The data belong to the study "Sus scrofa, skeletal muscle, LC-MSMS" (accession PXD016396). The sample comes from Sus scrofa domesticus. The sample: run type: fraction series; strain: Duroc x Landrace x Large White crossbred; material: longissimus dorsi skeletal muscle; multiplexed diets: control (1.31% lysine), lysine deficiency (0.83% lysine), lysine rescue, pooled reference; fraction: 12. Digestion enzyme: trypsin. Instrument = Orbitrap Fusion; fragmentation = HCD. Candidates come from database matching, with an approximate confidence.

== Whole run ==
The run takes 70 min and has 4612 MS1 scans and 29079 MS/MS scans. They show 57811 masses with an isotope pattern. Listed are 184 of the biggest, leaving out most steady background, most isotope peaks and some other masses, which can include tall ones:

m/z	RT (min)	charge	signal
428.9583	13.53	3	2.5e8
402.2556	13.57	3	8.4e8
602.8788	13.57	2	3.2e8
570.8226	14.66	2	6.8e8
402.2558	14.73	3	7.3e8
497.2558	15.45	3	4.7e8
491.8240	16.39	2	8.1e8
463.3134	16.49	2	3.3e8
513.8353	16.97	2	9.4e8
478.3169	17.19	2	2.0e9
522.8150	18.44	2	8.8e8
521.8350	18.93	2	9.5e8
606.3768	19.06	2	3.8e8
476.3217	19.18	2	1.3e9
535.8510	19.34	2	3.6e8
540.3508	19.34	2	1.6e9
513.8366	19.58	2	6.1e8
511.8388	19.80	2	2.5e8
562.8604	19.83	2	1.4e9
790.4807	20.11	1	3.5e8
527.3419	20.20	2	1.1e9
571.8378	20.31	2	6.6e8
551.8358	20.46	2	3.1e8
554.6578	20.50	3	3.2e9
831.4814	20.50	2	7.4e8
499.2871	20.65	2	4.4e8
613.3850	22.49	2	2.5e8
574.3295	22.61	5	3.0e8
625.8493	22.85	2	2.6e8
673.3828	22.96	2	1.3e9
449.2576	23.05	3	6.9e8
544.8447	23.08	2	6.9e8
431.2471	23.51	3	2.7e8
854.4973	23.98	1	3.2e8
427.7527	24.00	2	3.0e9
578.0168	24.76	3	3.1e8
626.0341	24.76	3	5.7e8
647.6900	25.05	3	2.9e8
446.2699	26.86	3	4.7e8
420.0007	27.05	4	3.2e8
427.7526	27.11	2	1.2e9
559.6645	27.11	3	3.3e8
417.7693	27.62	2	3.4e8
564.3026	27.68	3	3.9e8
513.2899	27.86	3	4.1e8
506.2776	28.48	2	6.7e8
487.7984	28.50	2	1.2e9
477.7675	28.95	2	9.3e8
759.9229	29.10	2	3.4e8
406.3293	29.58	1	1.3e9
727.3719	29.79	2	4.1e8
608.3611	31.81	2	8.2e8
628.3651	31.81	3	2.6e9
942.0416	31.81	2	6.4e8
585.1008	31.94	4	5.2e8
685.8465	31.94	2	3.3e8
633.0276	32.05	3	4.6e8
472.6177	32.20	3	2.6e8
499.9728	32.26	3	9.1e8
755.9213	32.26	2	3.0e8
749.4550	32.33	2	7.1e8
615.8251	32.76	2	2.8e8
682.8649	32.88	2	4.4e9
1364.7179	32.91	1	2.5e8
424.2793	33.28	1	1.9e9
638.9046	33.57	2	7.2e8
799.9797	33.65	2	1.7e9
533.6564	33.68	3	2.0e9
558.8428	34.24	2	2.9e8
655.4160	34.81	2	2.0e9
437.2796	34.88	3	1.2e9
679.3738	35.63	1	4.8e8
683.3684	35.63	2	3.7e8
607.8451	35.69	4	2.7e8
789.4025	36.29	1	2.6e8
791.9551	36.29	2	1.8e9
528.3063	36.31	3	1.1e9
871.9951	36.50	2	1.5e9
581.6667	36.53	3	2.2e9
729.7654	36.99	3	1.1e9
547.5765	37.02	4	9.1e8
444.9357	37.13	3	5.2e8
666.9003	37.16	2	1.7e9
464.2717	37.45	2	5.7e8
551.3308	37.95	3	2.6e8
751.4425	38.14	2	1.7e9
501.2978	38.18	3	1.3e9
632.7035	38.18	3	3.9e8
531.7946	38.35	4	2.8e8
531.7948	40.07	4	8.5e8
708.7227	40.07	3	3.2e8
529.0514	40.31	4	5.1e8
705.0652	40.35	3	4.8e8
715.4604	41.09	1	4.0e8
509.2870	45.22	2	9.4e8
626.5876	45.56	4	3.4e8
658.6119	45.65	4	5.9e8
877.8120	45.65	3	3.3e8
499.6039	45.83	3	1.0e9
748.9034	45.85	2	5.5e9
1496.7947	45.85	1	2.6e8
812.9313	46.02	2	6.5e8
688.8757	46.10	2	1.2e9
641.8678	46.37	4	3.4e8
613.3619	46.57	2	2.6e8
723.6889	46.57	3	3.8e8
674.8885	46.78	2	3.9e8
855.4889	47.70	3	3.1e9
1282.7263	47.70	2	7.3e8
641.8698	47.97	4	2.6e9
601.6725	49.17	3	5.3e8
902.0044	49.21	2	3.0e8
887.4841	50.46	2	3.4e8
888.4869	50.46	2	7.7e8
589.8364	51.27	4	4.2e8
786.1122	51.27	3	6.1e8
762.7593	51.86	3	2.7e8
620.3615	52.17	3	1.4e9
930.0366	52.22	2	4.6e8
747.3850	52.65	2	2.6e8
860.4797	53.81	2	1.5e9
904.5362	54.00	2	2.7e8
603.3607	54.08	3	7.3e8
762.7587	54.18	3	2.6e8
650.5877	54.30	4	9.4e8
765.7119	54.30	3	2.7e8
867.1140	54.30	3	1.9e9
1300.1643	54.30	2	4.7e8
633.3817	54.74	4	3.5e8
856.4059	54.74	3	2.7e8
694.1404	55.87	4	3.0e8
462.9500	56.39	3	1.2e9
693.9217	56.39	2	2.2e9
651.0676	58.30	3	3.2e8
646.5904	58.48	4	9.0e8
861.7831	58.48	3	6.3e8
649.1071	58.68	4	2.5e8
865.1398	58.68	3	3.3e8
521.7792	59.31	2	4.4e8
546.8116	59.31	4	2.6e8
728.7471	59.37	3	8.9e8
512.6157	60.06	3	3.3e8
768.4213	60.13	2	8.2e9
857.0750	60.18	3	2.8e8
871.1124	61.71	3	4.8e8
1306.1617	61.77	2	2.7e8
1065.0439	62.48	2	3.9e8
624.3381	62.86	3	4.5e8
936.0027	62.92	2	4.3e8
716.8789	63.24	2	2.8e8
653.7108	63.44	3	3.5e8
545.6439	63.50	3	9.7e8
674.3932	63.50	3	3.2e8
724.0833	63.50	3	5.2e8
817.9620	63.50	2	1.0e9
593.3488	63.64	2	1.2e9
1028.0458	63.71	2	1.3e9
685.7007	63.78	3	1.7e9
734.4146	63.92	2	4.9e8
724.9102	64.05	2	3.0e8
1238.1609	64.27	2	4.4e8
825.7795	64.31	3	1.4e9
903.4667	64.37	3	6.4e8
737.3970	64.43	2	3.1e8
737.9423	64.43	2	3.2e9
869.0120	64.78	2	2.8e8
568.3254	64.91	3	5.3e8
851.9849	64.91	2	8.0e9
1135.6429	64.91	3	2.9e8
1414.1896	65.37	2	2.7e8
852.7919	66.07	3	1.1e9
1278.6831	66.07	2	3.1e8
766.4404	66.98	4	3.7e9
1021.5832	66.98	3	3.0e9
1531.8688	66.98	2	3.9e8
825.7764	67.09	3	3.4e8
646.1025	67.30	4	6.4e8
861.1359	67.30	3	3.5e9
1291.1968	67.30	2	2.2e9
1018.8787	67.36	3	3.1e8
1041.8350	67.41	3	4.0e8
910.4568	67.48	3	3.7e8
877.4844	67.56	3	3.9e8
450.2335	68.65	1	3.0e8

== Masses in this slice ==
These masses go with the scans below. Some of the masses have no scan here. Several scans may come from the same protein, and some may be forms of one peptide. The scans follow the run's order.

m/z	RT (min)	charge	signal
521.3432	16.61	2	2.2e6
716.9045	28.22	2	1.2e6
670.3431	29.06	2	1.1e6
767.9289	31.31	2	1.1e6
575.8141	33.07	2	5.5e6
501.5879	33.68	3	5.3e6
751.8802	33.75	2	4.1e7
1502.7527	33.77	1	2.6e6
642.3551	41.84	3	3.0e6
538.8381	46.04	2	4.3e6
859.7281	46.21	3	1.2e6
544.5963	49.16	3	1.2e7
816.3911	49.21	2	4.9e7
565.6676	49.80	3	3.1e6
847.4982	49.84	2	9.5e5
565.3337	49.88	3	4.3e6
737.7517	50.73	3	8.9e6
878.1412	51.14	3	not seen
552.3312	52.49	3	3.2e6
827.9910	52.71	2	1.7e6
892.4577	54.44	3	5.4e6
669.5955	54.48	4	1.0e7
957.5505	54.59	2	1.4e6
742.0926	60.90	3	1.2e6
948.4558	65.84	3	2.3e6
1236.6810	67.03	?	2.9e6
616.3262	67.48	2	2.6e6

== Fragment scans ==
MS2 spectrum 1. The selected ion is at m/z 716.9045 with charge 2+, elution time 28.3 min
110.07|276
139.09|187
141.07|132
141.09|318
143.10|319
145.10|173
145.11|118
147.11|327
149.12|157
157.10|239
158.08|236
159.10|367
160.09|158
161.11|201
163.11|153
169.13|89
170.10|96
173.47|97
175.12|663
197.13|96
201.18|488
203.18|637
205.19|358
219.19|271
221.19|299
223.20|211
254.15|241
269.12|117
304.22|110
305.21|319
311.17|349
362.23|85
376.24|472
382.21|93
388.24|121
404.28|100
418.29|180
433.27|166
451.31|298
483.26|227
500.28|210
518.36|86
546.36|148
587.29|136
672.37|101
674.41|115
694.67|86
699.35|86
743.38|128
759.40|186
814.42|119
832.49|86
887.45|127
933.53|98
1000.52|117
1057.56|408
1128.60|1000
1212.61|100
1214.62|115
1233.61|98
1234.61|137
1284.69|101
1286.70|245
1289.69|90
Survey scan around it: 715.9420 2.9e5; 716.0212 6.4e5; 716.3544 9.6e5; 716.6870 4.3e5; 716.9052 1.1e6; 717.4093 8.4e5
Peaks accounted for: y1 175.12, b1 376.24, y10 1057.56, y4-NH3 483.26, y4 500.28, y7 759.40, b2 433.27, b3 546.36, y8 887.45, y9 1000.52, b4 674.41, y6 672.37, b7 933.53, b6 832.49, a3 518.36
Best match: (+304.21)-AGLQSATPVER
Match probability: 99%
From: Dystrophin (DMD, Q5GN48)

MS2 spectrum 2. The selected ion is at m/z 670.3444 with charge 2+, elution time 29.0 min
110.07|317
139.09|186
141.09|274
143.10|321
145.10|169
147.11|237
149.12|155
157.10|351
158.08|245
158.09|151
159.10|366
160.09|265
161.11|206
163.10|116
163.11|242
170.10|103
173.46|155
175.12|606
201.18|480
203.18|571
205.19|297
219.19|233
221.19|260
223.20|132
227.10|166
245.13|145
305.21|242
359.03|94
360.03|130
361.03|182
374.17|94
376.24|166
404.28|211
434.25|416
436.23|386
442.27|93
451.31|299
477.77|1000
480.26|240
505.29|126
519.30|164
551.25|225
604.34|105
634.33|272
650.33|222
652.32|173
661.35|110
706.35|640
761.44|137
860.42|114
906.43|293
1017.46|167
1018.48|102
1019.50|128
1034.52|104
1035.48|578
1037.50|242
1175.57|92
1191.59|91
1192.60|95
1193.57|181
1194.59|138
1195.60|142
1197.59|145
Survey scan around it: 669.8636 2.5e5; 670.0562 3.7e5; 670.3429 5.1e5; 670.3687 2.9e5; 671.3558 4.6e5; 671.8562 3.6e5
Peaks accounted for: y6 706.35, y1 175.12, b1 434.25, y8 906.43, b3 634.33, y4 480.26, y1-NH3 158.09, y2-NH3 245.13, b2 505.29, b5 860.42, p-H2O^2 661.35, internal PEF 374.17
Best match: (+304.21)-EAEPEFASR
Match probability: 98%
From: Dystrophin (DMD, Q5GN48)

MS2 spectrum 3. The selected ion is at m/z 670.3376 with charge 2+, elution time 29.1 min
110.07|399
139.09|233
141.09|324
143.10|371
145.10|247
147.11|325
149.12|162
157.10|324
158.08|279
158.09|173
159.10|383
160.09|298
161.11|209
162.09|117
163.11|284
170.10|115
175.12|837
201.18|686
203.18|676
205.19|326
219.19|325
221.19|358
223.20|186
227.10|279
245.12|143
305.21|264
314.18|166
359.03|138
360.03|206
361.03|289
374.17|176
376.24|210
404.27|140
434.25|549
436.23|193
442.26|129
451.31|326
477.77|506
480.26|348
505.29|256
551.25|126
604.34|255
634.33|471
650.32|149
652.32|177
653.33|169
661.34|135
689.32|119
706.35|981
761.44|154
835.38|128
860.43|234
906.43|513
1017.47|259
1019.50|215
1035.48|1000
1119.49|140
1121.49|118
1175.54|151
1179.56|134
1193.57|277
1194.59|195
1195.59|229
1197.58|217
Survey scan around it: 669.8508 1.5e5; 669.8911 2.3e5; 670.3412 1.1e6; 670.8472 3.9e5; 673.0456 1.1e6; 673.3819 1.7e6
The same precursor as scan 2 and at about the same time. The peaks in common include that scan's b1, b2, b3, b5, y1, y4, y6 and y8.
Peaks accounted for: y6 706.35, y1 175.12, b1 434.25, y8 906.43, b3 634.33, y4 480.26, b2 505.29, b5 860.43, internal PEF 374.17, y1-NH3 158.09, y2-NH3 245.12, p-H2O^2 661.34, y7 835.38, y6-NH3 689.32
Best match: (+304.21)-EAEPEFASR
Match probability: 98%
From: Dystrophin (DMD, Q5GN48)

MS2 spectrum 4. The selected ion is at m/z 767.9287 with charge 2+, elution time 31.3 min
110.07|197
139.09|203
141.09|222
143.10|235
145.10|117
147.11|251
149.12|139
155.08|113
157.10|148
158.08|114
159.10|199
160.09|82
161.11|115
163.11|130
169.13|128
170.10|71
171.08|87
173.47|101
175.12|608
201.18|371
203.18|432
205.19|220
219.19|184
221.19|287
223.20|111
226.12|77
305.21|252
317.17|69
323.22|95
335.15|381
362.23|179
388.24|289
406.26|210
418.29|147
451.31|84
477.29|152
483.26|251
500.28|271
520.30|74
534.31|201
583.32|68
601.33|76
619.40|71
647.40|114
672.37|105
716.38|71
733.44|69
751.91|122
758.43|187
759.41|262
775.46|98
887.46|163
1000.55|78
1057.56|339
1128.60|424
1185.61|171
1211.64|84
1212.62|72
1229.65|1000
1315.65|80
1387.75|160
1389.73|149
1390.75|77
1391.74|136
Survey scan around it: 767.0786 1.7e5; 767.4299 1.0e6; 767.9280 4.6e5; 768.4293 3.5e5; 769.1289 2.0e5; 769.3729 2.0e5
Peaks accounted for: y1 175.12, y11 1128.60, y10 1057.56, y4 500.28, y7 759.41, y4-NH3 483.26, b1 406.26, b3 534.31, p-H2O^2 758.43, y8 887.46, b2 477.29, b4 647.40, y6 672.37, b5 775.46, y9 1000.55, y5 601.33, y5-H2O 583.32
Best match: (+304.21)-TAGLQSATPVER selected as M+1
Match probability: 99%
From: Dystrophin (DMD, Q5GN48)

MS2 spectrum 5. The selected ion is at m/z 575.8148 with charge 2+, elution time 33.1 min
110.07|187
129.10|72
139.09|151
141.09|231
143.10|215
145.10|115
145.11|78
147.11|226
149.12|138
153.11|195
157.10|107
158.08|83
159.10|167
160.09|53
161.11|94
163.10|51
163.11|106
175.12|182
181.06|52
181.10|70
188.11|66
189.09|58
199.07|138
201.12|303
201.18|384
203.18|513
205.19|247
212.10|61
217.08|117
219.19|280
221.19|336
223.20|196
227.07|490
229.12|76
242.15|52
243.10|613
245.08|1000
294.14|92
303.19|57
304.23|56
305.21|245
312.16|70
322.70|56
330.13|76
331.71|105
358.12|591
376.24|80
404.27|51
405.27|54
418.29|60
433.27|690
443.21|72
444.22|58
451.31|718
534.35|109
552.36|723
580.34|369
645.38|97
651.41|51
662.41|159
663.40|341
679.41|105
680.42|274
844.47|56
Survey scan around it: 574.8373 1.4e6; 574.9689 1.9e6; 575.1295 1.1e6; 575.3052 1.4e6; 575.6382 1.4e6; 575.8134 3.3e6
Peaks accounted for: y2 552.36, y1 451.31, b2 243.10, b3 358.12, y3-NH3 663.40, y3 680.42, y3-H2O 662.41, y2-H2O 534.35, a3 330.13
Best match: (+42.01)-AEDIQTK(+304.21)
Match probability: 98%
From: Cytochrome c oxidase subunit 6B1 (COX6B, A0A8D2CDK2)

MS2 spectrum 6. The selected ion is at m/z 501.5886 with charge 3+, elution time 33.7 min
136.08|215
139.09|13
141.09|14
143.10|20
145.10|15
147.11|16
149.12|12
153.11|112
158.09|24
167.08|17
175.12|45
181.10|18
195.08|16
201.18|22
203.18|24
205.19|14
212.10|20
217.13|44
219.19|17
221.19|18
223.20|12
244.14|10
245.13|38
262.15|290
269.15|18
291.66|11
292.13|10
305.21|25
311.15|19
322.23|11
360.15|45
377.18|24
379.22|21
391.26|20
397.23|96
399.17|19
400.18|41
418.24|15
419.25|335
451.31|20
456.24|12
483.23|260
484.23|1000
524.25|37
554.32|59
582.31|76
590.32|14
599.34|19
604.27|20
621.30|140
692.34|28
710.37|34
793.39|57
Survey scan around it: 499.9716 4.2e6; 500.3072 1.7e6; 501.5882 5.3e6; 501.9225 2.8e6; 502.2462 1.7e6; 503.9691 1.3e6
Peaks accounted for: y2 262.15, imm(Y) 136.08, y5 621.30, b2 582.31, a2 554.32, y1 175.12, y3-NH3 360.15, y2-NH3 245.13, y4 524.25, b3 710.37, y6 692.34, y3 377.18, y1-NH3 158.09, y5-NH3 604.27, y5^2 311.15, y2-H2O 244.14, internal YQ 292.13
Best match: (+304.21)-NYQTAPFDSR
Match probability: 99%
From: Cytochrome c oxidase subunit 6B1 (COX6B, A0A8D2CDK2)

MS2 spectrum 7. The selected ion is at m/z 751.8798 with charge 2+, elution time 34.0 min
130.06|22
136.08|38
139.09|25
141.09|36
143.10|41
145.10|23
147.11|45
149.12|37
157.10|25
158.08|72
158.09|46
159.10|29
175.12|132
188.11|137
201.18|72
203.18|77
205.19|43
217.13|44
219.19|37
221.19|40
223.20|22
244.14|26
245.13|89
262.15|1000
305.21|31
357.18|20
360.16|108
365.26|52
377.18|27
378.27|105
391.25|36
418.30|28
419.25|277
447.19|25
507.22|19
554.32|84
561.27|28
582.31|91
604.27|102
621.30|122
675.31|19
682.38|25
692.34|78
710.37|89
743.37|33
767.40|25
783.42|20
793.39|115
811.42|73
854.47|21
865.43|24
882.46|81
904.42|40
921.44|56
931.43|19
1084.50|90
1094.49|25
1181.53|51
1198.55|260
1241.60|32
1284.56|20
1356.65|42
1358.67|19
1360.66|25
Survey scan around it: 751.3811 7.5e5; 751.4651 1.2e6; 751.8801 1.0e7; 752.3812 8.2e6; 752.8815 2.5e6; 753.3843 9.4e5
Same neutral mass as scan 6, at another charge and at about the same time. Shared peaks include scan 6's b2, b3, y1, y2, y3, y5 and y6.
Peaks accounted for: y2 262.15, b1 419.25, y1 175.12, y5 621.30, y7 793.39, y3-NH3 360.16, y5-NH3 604.27, b2 582.31, y9 1084.50, b3 710.37, y2-NH3 245.13, a2 554.32, b5 882.46, y6 692.34, b4 811.42, y8 921.44, y1-NH3 158.09, y8-NH3 904.42, imm(Y) 136.08, a1 391.25, p-NH3^2 743.37, b8 1241.60, y3 377.18, y2-H2O 244.14, a3 682.38, internal PFDS 447.19, b5-NH3 865.43, a5 854.47, y6-NH3 675.31, y4-NH3 507.22
Best match: (+304.21)-NYQTAPFDSR
Match probability: 99%
From: Cytochrome c oxidase subunit 6B1 (COX6B, A0A8D2CDK2)

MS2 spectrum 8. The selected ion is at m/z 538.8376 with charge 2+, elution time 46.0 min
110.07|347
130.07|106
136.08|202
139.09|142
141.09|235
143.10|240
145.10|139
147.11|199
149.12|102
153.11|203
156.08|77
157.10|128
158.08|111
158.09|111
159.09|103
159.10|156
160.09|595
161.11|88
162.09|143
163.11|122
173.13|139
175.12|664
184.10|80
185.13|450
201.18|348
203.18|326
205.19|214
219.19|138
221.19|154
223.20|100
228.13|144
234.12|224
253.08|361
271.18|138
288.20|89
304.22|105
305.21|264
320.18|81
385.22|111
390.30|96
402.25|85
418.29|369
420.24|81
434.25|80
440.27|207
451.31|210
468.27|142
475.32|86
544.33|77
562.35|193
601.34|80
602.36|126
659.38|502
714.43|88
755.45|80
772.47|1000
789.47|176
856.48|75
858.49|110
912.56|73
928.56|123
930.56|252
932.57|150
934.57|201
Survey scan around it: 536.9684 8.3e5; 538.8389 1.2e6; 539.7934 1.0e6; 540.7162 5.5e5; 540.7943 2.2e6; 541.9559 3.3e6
Peaks accounted for: y1 175.12, y6 659.38, b1 418.29, b3 562.35, b5 789.47, y2-NH3 271.18, y5 602.36, y3-NH3 385.22, y1-NH3 158.09, a1 390.30, y2 288.20, b2 475.32, y3 402.25, b3-H2O 544.33
Best match: (+304.21)-LGSLNLR
Match probability: 99%
From: Dystrophin (DMD, Q5GN48)

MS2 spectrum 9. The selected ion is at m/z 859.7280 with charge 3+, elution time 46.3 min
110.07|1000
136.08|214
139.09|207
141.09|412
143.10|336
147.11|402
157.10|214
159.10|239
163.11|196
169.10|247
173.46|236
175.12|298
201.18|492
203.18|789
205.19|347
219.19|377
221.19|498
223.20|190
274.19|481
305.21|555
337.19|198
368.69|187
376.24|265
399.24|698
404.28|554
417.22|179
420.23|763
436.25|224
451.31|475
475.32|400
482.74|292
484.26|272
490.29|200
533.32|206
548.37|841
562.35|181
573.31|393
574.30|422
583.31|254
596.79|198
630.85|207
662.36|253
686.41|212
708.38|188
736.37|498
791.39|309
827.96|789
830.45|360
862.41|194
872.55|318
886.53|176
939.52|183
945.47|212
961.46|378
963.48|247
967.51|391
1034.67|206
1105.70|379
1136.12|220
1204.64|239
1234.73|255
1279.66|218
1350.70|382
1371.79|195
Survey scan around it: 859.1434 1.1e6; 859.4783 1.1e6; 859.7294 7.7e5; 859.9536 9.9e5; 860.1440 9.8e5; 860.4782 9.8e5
Peaks accounted for: imm(H) 110.07, b3 736.37, y2 274.19, b2 573.31, y9 961.46, y1 175.12, b5^2 482.74, b1 436.25, imm(Y) 136.08, b7^2 596.79, a3 708.38, b3^2 368.69, b4^2 417.22
Best match: (+304.21)-MHYPMVEYC(+57.02)TPTTSGEDVR
Match probability: 99%
From: Dystrophin (DMD, Q5GN48)

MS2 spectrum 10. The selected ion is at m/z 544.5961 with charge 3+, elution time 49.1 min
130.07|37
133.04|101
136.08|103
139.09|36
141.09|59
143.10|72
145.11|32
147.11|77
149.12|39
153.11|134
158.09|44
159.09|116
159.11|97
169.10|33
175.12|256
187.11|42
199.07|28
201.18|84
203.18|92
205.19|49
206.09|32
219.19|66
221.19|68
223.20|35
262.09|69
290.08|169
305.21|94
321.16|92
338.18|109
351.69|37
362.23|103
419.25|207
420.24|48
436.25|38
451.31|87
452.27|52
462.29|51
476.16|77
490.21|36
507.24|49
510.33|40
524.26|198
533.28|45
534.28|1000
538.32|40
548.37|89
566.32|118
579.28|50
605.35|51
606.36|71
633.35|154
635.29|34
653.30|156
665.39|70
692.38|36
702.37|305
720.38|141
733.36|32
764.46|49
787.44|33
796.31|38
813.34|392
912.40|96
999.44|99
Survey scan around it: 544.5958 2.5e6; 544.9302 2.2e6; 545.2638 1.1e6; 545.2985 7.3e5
Peaks accounted for: b3 534.28, y5 813.34, b5-H2O 702.37, y1 175.12, y3 524.26, internal C(+57.02)E 290.08, y4 653.30, b4 633.35, b5 720.38, imm(W) 159.09, y2 338.18, imm(Y) 136.08, imm(C(cam)) 133.04, y7 999.44, internal VS-CO 159.11, y6 912.40, y2-NH3 321.16, internal C(+57.02)EW 476.16, internal C(+57.02)E-CO 262.09, y3-NH3 507.24, y1-NH3 158.09, internal VS 187.11, y5-NH3 796.31, internal VS-H2O 169.10
Best match: (+304.21)-GGDVSVC(+57.02)EWYR
Match probability: 99%
From: Cytochrome c oxidase subunit 6B1 (COX6B, A0A8D2CDK2)

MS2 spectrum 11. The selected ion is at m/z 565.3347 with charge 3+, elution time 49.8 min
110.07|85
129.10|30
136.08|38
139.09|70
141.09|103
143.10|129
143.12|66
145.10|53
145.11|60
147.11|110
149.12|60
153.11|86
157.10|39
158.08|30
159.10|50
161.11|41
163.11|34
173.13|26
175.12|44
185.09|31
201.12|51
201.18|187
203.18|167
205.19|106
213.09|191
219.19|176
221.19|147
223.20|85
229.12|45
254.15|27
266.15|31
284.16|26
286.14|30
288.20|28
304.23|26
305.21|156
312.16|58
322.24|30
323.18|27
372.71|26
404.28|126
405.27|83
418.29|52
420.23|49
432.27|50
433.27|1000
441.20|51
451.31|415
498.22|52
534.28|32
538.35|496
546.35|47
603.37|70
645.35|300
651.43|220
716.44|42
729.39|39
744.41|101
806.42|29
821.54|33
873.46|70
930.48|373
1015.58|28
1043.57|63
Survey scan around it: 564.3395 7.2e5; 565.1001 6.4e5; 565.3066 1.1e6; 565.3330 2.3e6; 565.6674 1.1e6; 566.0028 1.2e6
Peaks accounted for: b1 433.27, y2 538.35, y1 451.31, b6 930.48, b3 645.35, y3 651.43, internal PD 213.09, b4 744.41, a1 405.27, b5 873.46, b7 1043.57, internal PDV 312.16, internal PDVEG 498.22, internal LS 201.12, internal PDVE 441.20, internal VE 229.12, y5 821.54, internal VEG 286.14, internal LS-CO 173.13
Best match: (+304.21)-QPDVEGILSK(+304.21)
Match probability: 99%
From: a variant or close relative of Dystrophin (DMD, Q5GN48)

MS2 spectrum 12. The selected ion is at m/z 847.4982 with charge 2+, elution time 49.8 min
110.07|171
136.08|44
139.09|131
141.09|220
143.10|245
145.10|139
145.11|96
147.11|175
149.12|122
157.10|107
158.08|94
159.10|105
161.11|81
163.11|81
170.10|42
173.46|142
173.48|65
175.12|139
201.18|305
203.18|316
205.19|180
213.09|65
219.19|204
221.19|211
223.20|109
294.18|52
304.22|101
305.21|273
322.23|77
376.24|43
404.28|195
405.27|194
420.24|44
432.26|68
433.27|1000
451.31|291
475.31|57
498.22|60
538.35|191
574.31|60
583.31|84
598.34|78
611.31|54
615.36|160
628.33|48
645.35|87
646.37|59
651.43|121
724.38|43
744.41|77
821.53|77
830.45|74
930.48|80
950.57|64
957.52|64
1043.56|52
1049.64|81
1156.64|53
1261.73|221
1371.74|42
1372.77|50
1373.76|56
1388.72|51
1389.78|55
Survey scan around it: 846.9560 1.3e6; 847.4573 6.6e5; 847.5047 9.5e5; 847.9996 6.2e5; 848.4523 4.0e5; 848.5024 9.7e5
Same neutral mass as scan 11, in a different charge state and at about the same time. Shared peaks include scan 11's b3, b4, b6, b7, y1, y2, y3 and y5.
Peaks accounted for: b1 433.27, y1 451.31, y9 1261.73, a1 405.27, y2 538.35, y3 651.43, b3 645.35, y7 1049.64, b6 930.48, b4 744.41, y5 821.53, y6 950.57, internal PDVEG 498.22, b8 1156.64, b7 1043.56, b3-NH3 628.33
Best match: (+304.21)-QPDVEGILSK(+304.21)
Match probability: 99%
From: a variant or close relative of Dystrophin (DMD, Q5GN48)

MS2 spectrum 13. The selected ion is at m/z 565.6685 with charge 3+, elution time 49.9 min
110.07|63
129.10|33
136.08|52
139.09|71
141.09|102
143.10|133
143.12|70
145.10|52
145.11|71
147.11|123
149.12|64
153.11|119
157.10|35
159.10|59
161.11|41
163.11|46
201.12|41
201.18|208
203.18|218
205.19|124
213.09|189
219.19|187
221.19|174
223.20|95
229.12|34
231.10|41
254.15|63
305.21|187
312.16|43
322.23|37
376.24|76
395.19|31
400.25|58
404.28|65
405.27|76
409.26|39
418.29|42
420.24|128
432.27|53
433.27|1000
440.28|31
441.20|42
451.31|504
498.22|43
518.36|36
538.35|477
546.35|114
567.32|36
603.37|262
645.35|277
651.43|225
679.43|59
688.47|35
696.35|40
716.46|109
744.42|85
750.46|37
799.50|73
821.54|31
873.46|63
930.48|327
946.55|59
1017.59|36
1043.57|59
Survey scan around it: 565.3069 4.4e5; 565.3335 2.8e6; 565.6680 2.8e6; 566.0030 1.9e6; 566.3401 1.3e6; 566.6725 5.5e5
Peaks accounted for: b1 433.27, y1 451.31, y2 538.35, b6 930.48, b3 645.35, y3 651.43, internal PD 213.09, b4 744.42, a1 405.27, b5 873.46, b7 1043.57, internal PDVEG 498.22, internal PDV 312.16, internal PDVE 441.20, internal LS 201.12, internal VE 229.12, y5 821.54
Best match: (+304.21)-QPDVEGILSK(+304.21) selected as M+1
Match probability: 99%
From: a variant or close relative of Dystrophin (DMD, Q5GN48)

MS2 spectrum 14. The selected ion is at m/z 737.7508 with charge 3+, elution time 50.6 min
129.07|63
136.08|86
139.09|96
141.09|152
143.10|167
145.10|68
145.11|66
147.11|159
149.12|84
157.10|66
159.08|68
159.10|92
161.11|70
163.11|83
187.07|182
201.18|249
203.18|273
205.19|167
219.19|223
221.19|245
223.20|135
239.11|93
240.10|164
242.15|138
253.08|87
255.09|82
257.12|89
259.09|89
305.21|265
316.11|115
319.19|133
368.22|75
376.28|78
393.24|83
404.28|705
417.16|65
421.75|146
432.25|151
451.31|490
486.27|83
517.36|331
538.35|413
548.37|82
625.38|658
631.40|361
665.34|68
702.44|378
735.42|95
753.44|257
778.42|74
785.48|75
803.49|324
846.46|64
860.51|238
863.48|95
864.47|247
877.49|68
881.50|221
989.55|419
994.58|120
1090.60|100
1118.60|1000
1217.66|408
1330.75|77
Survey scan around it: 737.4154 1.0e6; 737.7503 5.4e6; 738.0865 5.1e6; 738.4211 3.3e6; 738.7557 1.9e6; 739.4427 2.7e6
Peaks accounted for: b8 1118.60, b1 404.28, y3 625.38, y1 451.31, b7 989.55, y2 538.35, b9 1217.66, b4 702.44, b3 631.40, b2 517.36, b5 803.49, y4 753.44, y5-NH3 864.47, b6 860.51, y5 881.50, internal GE 187.07, y5-H2O^2 432.25, internal IQ 242.15, y6 994.58, internal GEE 316.11, a8 1090.60, y4-H2O 735.42, y5-H2O 863.48, internal EE 259.09, internal QQ 257.12, a1 376.28, b10 1330.75, y4-H2O^2 368.22, b5-H2O 785.48, internal TG 159.08, internal TGEE 417.16
Best match: (+304.21)-VLNATGEEVIQQSSK(+304.21)
Match probability: 99%
From: Dystrophin (DMD, Q5GN48)

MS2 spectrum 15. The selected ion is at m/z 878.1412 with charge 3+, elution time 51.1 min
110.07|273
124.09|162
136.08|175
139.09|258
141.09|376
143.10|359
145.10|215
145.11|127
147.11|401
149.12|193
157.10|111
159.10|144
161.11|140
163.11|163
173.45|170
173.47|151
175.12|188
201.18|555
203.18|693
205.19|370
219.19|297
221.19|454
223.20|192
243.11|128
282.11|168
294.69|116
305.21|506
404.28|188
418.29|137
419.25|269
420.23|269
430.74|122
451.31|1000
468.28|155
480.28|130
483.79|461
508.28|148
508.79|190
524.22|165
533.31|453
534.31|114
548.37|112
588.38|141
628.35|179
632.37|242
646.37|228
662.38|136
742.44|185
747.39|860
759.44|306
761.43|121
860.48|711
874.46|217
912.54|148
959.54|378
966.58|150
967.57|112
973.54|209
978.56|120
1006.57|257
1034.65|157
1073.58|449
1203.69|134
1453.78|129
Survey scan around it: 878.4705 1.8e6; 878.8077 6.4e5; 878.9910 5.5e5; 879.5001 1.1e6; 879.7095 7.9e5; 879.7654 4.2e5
Peaks accounted for: y1 451.31, b4 747.39, b5 860.48, b7 1073.58, b6 959.54, y4 759.44, imm(H) 110.07, b1 419.25, b3 632.37, y5 874.46, y6 973.54, y2 588.38, y2^2 294.69
Best match: (+304.21)-NNVDLVNIGSTDIVDGNHK(+304.21)
Match probability: 99%
From: Dystrophin (DMD, Q5GN48)

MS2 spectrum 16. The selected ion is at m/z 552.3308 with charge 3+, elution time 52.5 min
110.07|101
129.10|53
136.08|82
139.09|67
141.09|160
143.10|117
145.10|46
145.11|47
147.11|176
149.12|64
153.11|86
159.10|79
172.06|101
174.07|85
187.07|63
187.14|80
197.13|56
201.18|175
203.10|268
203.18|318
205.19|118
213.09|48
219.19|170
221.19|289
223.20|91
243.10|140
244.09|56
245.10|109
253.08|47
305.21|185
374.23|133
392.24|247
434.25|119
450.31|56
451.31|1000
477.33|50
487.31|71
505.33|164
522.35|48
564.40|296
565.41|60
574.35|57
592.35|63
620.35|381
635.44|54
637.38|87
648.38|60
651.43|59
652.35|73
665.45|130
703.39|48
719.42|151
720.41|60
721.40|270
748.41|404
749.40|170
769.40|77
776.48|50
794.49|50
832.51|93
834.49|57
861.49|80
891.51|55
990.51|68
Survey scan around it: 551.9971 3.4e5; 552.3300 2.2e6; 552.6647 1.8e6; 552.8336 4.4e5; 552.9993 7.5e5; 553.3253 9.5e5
Peaks accounted for: y1 451.31, y2 564.40, b4 721.40, b1 392.24, b2 505.33, y4-NH3^2 374.23, b2-H2O 487.31, b3 592.35, b3-H2O 574.35, b5 834.49, b6 891.51, y3 635.44, a2 477.33, b4-H2O 703.39
Best match: (+304.21)-SISEIGEALK(+304.21)
Match probability: 99%
From: Dystrophin (DMD, Q5GN48)

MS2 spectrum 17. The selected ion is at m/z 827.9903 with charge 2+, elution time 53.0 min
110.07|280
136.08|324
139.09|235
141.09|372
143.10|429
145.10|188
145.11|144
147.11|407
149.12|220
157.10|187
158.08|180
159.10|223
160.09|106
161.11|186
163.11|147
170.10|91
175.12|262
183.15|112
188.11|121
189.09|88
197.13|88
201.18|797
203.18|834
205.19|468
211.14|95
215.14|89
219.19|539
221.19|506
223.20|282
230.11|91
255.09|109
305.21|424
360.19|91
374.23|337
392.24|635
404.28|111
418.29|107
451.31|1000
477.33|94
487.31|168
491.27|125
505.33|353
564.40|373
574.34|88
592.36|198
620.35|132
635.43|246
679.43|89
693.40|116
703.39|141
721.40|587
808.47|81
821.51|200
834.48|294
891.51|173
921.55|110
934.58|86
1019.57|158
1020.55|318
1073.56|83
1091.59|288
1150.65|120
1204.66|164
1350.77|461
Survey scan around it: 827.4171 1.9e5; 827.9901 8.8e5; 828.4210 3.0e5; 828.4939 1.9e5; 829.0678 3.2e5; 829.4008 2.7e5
The same neutral mass as scan 16, at another charge and at about the same time. Recurring here: scan 16's b2, b3, b4, b5, b6, y1, y2 and y3.
Peaks accounted for: y1 451.31, b1 392.24, b4 721.40, y2 564.40, b2 505.33, b7 1020.55, b5 834.48, b8 1091.59, y3 635.43, y5 821.51, b3 592.36, b6 891.51, b2-H2O 487.31, b9 1204.66, b4-H2O 703.39, y8 1150.65, a4 693.40, a2 477.33, b3-H2O 574.34, y6 934.58, b8-H2O 1073.56
Best match: (+304.21)-SISEIGEALK(+304.21)
Match probability: 99%
From: Dystrophin (DMD, Q5GN48)

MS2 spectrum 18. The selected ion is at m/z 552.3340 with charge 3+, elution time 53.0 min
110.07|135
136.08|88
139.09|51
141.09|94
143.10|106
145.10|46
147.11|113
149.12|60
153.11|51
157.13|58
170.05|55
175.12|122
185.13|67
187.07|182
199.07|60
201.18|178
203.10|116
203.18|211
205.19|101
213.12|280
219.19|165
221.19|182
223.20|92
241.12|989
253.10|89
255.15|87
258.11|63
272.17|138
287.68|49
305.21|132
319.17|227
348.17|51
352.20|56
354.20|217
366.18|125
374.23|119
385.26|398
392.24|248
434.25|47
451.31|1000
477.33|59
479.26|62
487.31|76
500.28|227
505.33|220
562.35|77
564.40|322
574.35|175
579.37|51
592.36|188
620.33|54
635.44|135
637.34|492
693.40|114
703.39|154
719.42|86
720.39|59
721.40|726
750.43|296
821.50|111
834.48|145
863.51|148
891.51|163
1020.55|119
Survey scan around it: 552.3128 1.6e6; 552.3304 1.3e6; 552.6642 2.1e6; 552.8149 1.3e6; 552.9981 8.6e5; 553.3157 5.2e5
The same precursor as scan 16 and at about the same time. The peaks in common include scan 16's b2, b3, b4, b5, b6, y1, y2 and y3.
Peaks accounted for: y1 451.31, b4 721.40, y2 564.40, b1 392.24, b2 505.33, b3 592.36, b3-H2O 574.35, b6 891.51, b4-H2O 703.39, a6 863.51, b5 834.48, y3 635.44, y4-NH3^2 374.23, b7 1020.55, a4 693.40, y5 821.50, b2-H2O 487.31, internal GEA 258.11, a2 477.33
Best match: (+304.21)-SISEIGEALK(+304.21)
Match probability: 99%
From: Dystrophin (DMD, Q5GN48)

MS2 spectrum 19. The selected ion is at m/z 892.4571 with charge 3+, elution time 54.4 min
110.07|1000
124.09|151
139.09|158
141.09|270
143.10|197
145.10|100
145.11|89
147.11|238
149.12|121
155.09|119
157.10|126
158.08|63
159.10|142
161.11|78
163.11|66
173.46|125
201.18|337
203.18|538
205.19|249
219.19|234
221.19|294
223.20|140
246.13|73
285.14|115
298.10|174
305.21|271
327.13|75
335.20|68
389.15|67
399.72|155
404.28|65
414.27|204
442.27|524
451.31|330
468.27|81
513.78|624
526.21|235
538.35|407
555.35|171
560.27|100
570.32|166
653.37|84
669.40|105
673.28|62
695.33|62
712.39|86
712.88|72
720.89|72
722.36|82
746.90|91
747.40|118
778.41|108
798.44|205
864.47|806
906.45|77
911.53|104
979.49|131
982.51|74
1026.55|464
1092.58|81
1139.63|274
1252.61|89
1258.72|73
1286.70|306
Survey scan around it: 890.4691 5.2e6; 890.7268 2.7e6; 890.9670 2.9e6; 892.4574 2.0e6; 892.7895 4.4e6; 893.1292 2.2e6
Peaks accounted for: imm(H) 110.07, y5 864.47, b6^2 513.78, b1 442.27, b6 1026.55, y2 538.35, y1 451.31, b8 1286.70, b7 1139.63, internal HC(+57.02)ID 526.21, b4 798.44, a1 414.27, internal HC(+57.02) 298.10, b2 555.35, b7^2 570.32, b4^2 399.72, y6 979.49, internal FH 285.14, b3 669.40, b5 911.53, y8 1252.61, b9^2 712.39, y3 653.37, y7 1092.58, b12^2 906.45, internal DPN 327.13, b3^2 335.20, y9^2 695.33
Best match: (+304.21)-HLNEIDLFHC(+57.02)IDPNDSK(+304.21)
Match probability: 99%
From: Prostaglandin E synthase 3 (A0A4X1W7V8)

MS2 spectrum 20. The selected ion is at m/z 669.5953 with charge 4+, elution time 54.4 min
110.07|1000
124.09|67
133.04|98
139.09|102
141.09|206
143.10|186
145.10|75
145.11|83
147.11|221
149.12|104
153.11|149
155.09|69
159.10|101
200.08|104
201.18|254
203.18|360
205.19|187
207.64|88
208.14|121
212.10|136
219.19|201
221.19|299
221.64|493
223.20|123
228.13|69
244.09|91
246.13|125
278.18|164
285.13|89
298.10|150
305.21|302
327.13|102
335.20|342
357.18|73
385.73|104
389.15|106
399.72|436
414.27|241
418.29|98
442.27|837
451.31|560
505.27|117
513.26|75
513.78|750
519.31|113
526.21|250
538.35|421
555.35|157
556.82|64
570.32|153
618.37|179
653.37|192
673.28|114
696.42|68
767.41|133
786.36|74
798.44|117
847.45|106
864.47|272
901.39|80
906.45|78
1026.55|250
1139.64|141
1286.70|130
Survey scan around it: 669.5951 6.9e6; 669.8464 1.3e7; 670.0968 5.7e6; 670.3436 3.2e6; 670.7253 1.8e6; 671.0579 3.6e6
Same neutral mass as scan 19, in a different charge state and at about the same time. Shared peaks include scan 19's b7, b7^2, b8, b12^2, y1, y2, y3 and y5.
Peaks accounted for: imm(H) 110.07, b1 442.27, b6^2 513.78, y1 451.31, b1^2 221.64, b4^2 399.72, y2 538.35, b3^2 335.20, y5 864.47, internal HC(+57.02)ID 526.21, b6 1026.55, a1 414.27, y3 653.37, b2^2 278.18, b2 555.35, b7^2 570.32, internal HC(+57.02) 298.10, b7 1139.64, internal PN 212.10, y4 767.41, b8 1286.70, b4 798.44, b6-NH3^2 505.27, y5-NH3 847.45, internal C(+57.02)ID 389.15, internal DPN 327.13, imm(C(cam)) 133.04, internal NE 244.09, internal FH 285.13, b12^2 906.45, internal LNE 357.18, internal LN 228.13
Best match: (+304.21)-HLNEIDLFHC(+57.02)IDPNDSK(+304.21)
Match probability: 99%
From: Prostaglandin E synthase 3 (A0A4X1W7V8)

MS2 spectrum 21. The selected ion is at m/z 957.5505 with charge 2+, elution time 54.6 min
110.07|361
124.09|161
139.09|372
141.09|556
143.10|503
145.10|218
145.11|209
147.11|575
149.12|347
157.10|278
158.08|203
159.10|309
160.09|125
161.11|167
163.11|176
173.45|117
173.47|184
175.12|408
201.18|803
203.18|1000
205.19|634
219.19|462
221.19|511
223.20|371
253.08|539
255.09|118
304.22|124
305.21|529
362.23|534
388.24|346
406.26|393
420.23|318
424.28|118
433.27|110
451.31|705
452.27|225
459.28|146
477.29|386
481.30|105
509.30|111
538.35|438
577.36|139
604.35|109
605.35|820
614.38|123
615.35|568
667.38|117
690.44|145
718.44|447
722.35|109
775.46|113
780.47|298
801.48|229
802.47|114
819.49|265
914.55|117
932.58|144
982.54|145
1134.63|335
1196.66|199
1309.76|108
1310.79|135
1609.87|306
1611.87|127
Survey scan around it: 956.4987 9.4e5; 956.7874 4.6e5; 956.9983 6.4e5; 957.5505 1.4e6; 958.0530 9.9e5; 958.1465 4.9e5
Peaks accounted for: b3 605.35, y1 451.31, b4 718.44, y2 538.35, b1 406.26, b2 477.29, b8 1134.63, y4 780.47, b5 819.49, b5-H2O 801.48, y8 1196.66, b2-H2O 459.28, a4 690.44, y6 982.54, b6 932.58, a3 577.36, b6-H2O 914.55, y3 667.38, b5-NH3 802.47, y9 1309.76
Best match: (+304.21)-TAQLTLSDLESK(+304.21)
Match probability: 99%
From: Leucine-rich PPR motif-containing protein, mitochondrial (LRPPRC, A0A8D1Z031)

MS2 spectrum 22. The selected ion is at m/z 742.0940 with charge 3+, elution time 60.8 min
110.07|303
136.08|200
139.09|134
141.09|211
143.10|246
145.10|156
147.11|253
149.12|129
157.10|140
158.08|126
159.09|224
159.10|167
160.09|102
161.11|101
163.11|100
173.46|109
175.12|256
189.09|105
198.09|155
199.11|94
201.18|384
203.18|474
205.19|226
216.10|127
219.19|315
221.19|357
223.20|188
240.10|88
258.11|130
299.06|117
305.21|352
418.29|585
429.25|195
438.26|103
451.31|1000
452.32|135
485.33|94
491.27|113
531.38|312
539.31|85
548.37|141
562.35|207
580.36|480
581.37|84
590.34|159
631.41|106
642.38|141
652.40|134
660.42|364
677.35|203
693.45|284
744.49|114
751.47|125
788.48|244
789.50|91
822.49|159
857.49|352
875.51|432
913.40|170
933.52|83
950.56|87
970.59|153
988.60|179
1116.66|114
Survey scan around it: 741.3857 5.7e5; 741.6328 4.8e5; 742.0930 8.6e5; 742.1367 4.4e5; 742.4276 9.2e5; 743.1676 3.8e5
Peaks accounted for: y1 451.31, b1 418.29, y2 580.36, b5 875.51, b3 660.42, b5-H2O 857.49, b2 531.38, y3 693.45, b4 788.48, y2-H2O 562.35, b6 988.60, y4 822.49, b6-H2O 970.59, b7 1116.66, y5 950.56, y5-NH3 933.52
Best match: (+304.21)-LLEQSIQSAQEIEK(+304.21)
Match probability: 99%
From: Dystrophin (DMD, Q5GN48)

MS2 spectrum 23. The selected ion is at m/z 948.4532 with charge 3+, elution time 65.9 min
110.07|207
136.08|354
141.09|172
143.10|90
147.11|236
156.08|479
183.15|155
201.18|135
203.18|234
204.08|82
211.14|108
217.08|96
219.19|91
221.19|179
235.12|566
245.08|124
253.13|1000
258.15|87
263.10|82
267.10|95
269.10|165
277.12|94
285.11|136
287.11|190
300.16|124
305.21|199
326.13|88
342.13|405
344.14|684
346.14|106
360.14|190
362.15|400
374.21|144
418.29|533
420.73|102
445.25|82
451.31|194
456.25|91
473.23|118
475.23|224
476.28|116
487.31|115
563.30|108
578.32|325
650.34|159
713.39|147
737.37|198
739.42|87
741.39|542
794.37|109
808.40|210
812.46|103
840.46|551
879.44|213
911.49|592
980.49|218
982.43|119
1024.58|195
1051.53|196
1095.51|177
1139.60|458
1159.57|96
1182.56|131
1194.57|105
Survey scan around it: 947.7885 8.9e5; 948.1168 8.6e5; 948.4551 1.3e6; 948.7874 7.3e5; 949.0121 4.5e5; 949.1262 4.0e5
Peaks accounted for: -
Best match: no reliable match

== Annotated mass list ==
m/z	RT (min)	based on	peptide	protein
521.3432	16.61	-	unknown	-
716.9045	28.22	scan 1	(+304.21)-AGLQSATPVER	DMD
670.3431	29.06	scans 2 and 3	(+304.21)-EAEPEFASR	DMD
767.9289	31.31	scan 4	(+304.21)-TAGLQSATPVER selected as M+1	DMD
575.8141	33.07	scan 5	(+42.01)-AEDIQTK(+304.21)	COX6B
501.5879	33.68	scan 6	(+304.21)-NYQTAPFDSR	COX6B
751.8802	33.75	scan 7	(+304.21)-NYQTAPFDSR	COX6B
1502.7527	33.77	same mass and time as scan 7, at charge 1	(+304.21)-NYQTAPFDSR	COX6B
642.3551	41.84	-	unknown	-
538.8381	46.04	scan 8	(+304.21)-LGSLNLR	DMD
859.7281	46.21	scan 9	(+304.21)-MHYPMVEYC(+57.02)TPTTSGEDVR	DMD
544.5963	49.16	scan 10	(+304.21)-GGDVSVC(+57.02)EWYR	COX6B
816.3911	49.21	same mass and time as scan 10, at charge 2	(+304.21)-GGDVSVC(+57.02)EWYR	COX6B
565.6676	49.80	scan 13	(+304.21)-QPDVEGILSK(+304.21) selected as M+1	a variant or close relative of DMD
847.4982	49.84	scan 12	(+304.21)-QPDVEGILSK(+304.21)	a variant or close relative of DMD
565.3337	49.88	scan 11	(+304.21)-QPDVEGILSK(+304.21)	a variant or close relative of DMD
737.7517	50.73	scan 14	(+304.21)-VLNATGEEVIQQSSK(+304.21)	DMD
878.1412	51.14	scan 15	(+304.21)-NNVDLVNIGSTDIVDGNHK(+304.21)	DMD
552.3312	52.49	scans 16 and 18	(+304.21)-SISEIGEALK(+304.21)	DMD
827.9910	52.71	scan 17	(+304.21)-SISEIGEALK(+304.21)	DMD
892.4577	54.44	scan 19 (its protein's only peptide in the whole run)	(+304.21)-HLNEIDLFHC(+57.02)IDPNDSK(+304.21)	Prostaglandin E synthase 3 (A0A4X1W7V8) (rests on one peptide)
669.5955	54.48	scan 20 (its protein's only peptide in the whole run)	(+304.21)-HLNEIDLFHC(+57.02)IDPNDSK(+304.21)	Prostaglandin E synthase 3 (A0A4X1W7V8) (rests on one peptide)
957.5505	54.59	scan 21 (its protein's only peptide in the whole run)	(+304.21)-TAQLTLSDLESK(+304.21)	LRPPRC (rests on one peptide)
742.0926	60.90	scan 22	(+304.21)-LLEQSIQSAQEIEK(+304.21)	DMD
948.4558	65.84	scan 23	unknown	-
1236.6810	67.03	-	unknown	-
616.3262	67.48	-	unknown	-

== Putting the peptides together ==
- Scans 1, 2, 3, 4, 8, 9, 11, 12, 13, 14, 15, 16, 17, 18 and 22: 10 peptides of Dystrophin (DMD, Q5GN48) or of its close relatives.
- Scans 5, 6, 7 and 10: 3 peptides of Cytochrome c oxidase subunit 6B1 (COX6B, A0A8D2CDK2). These scans cover residues 2-8, 11-20 and 48-58 of its 90 residues.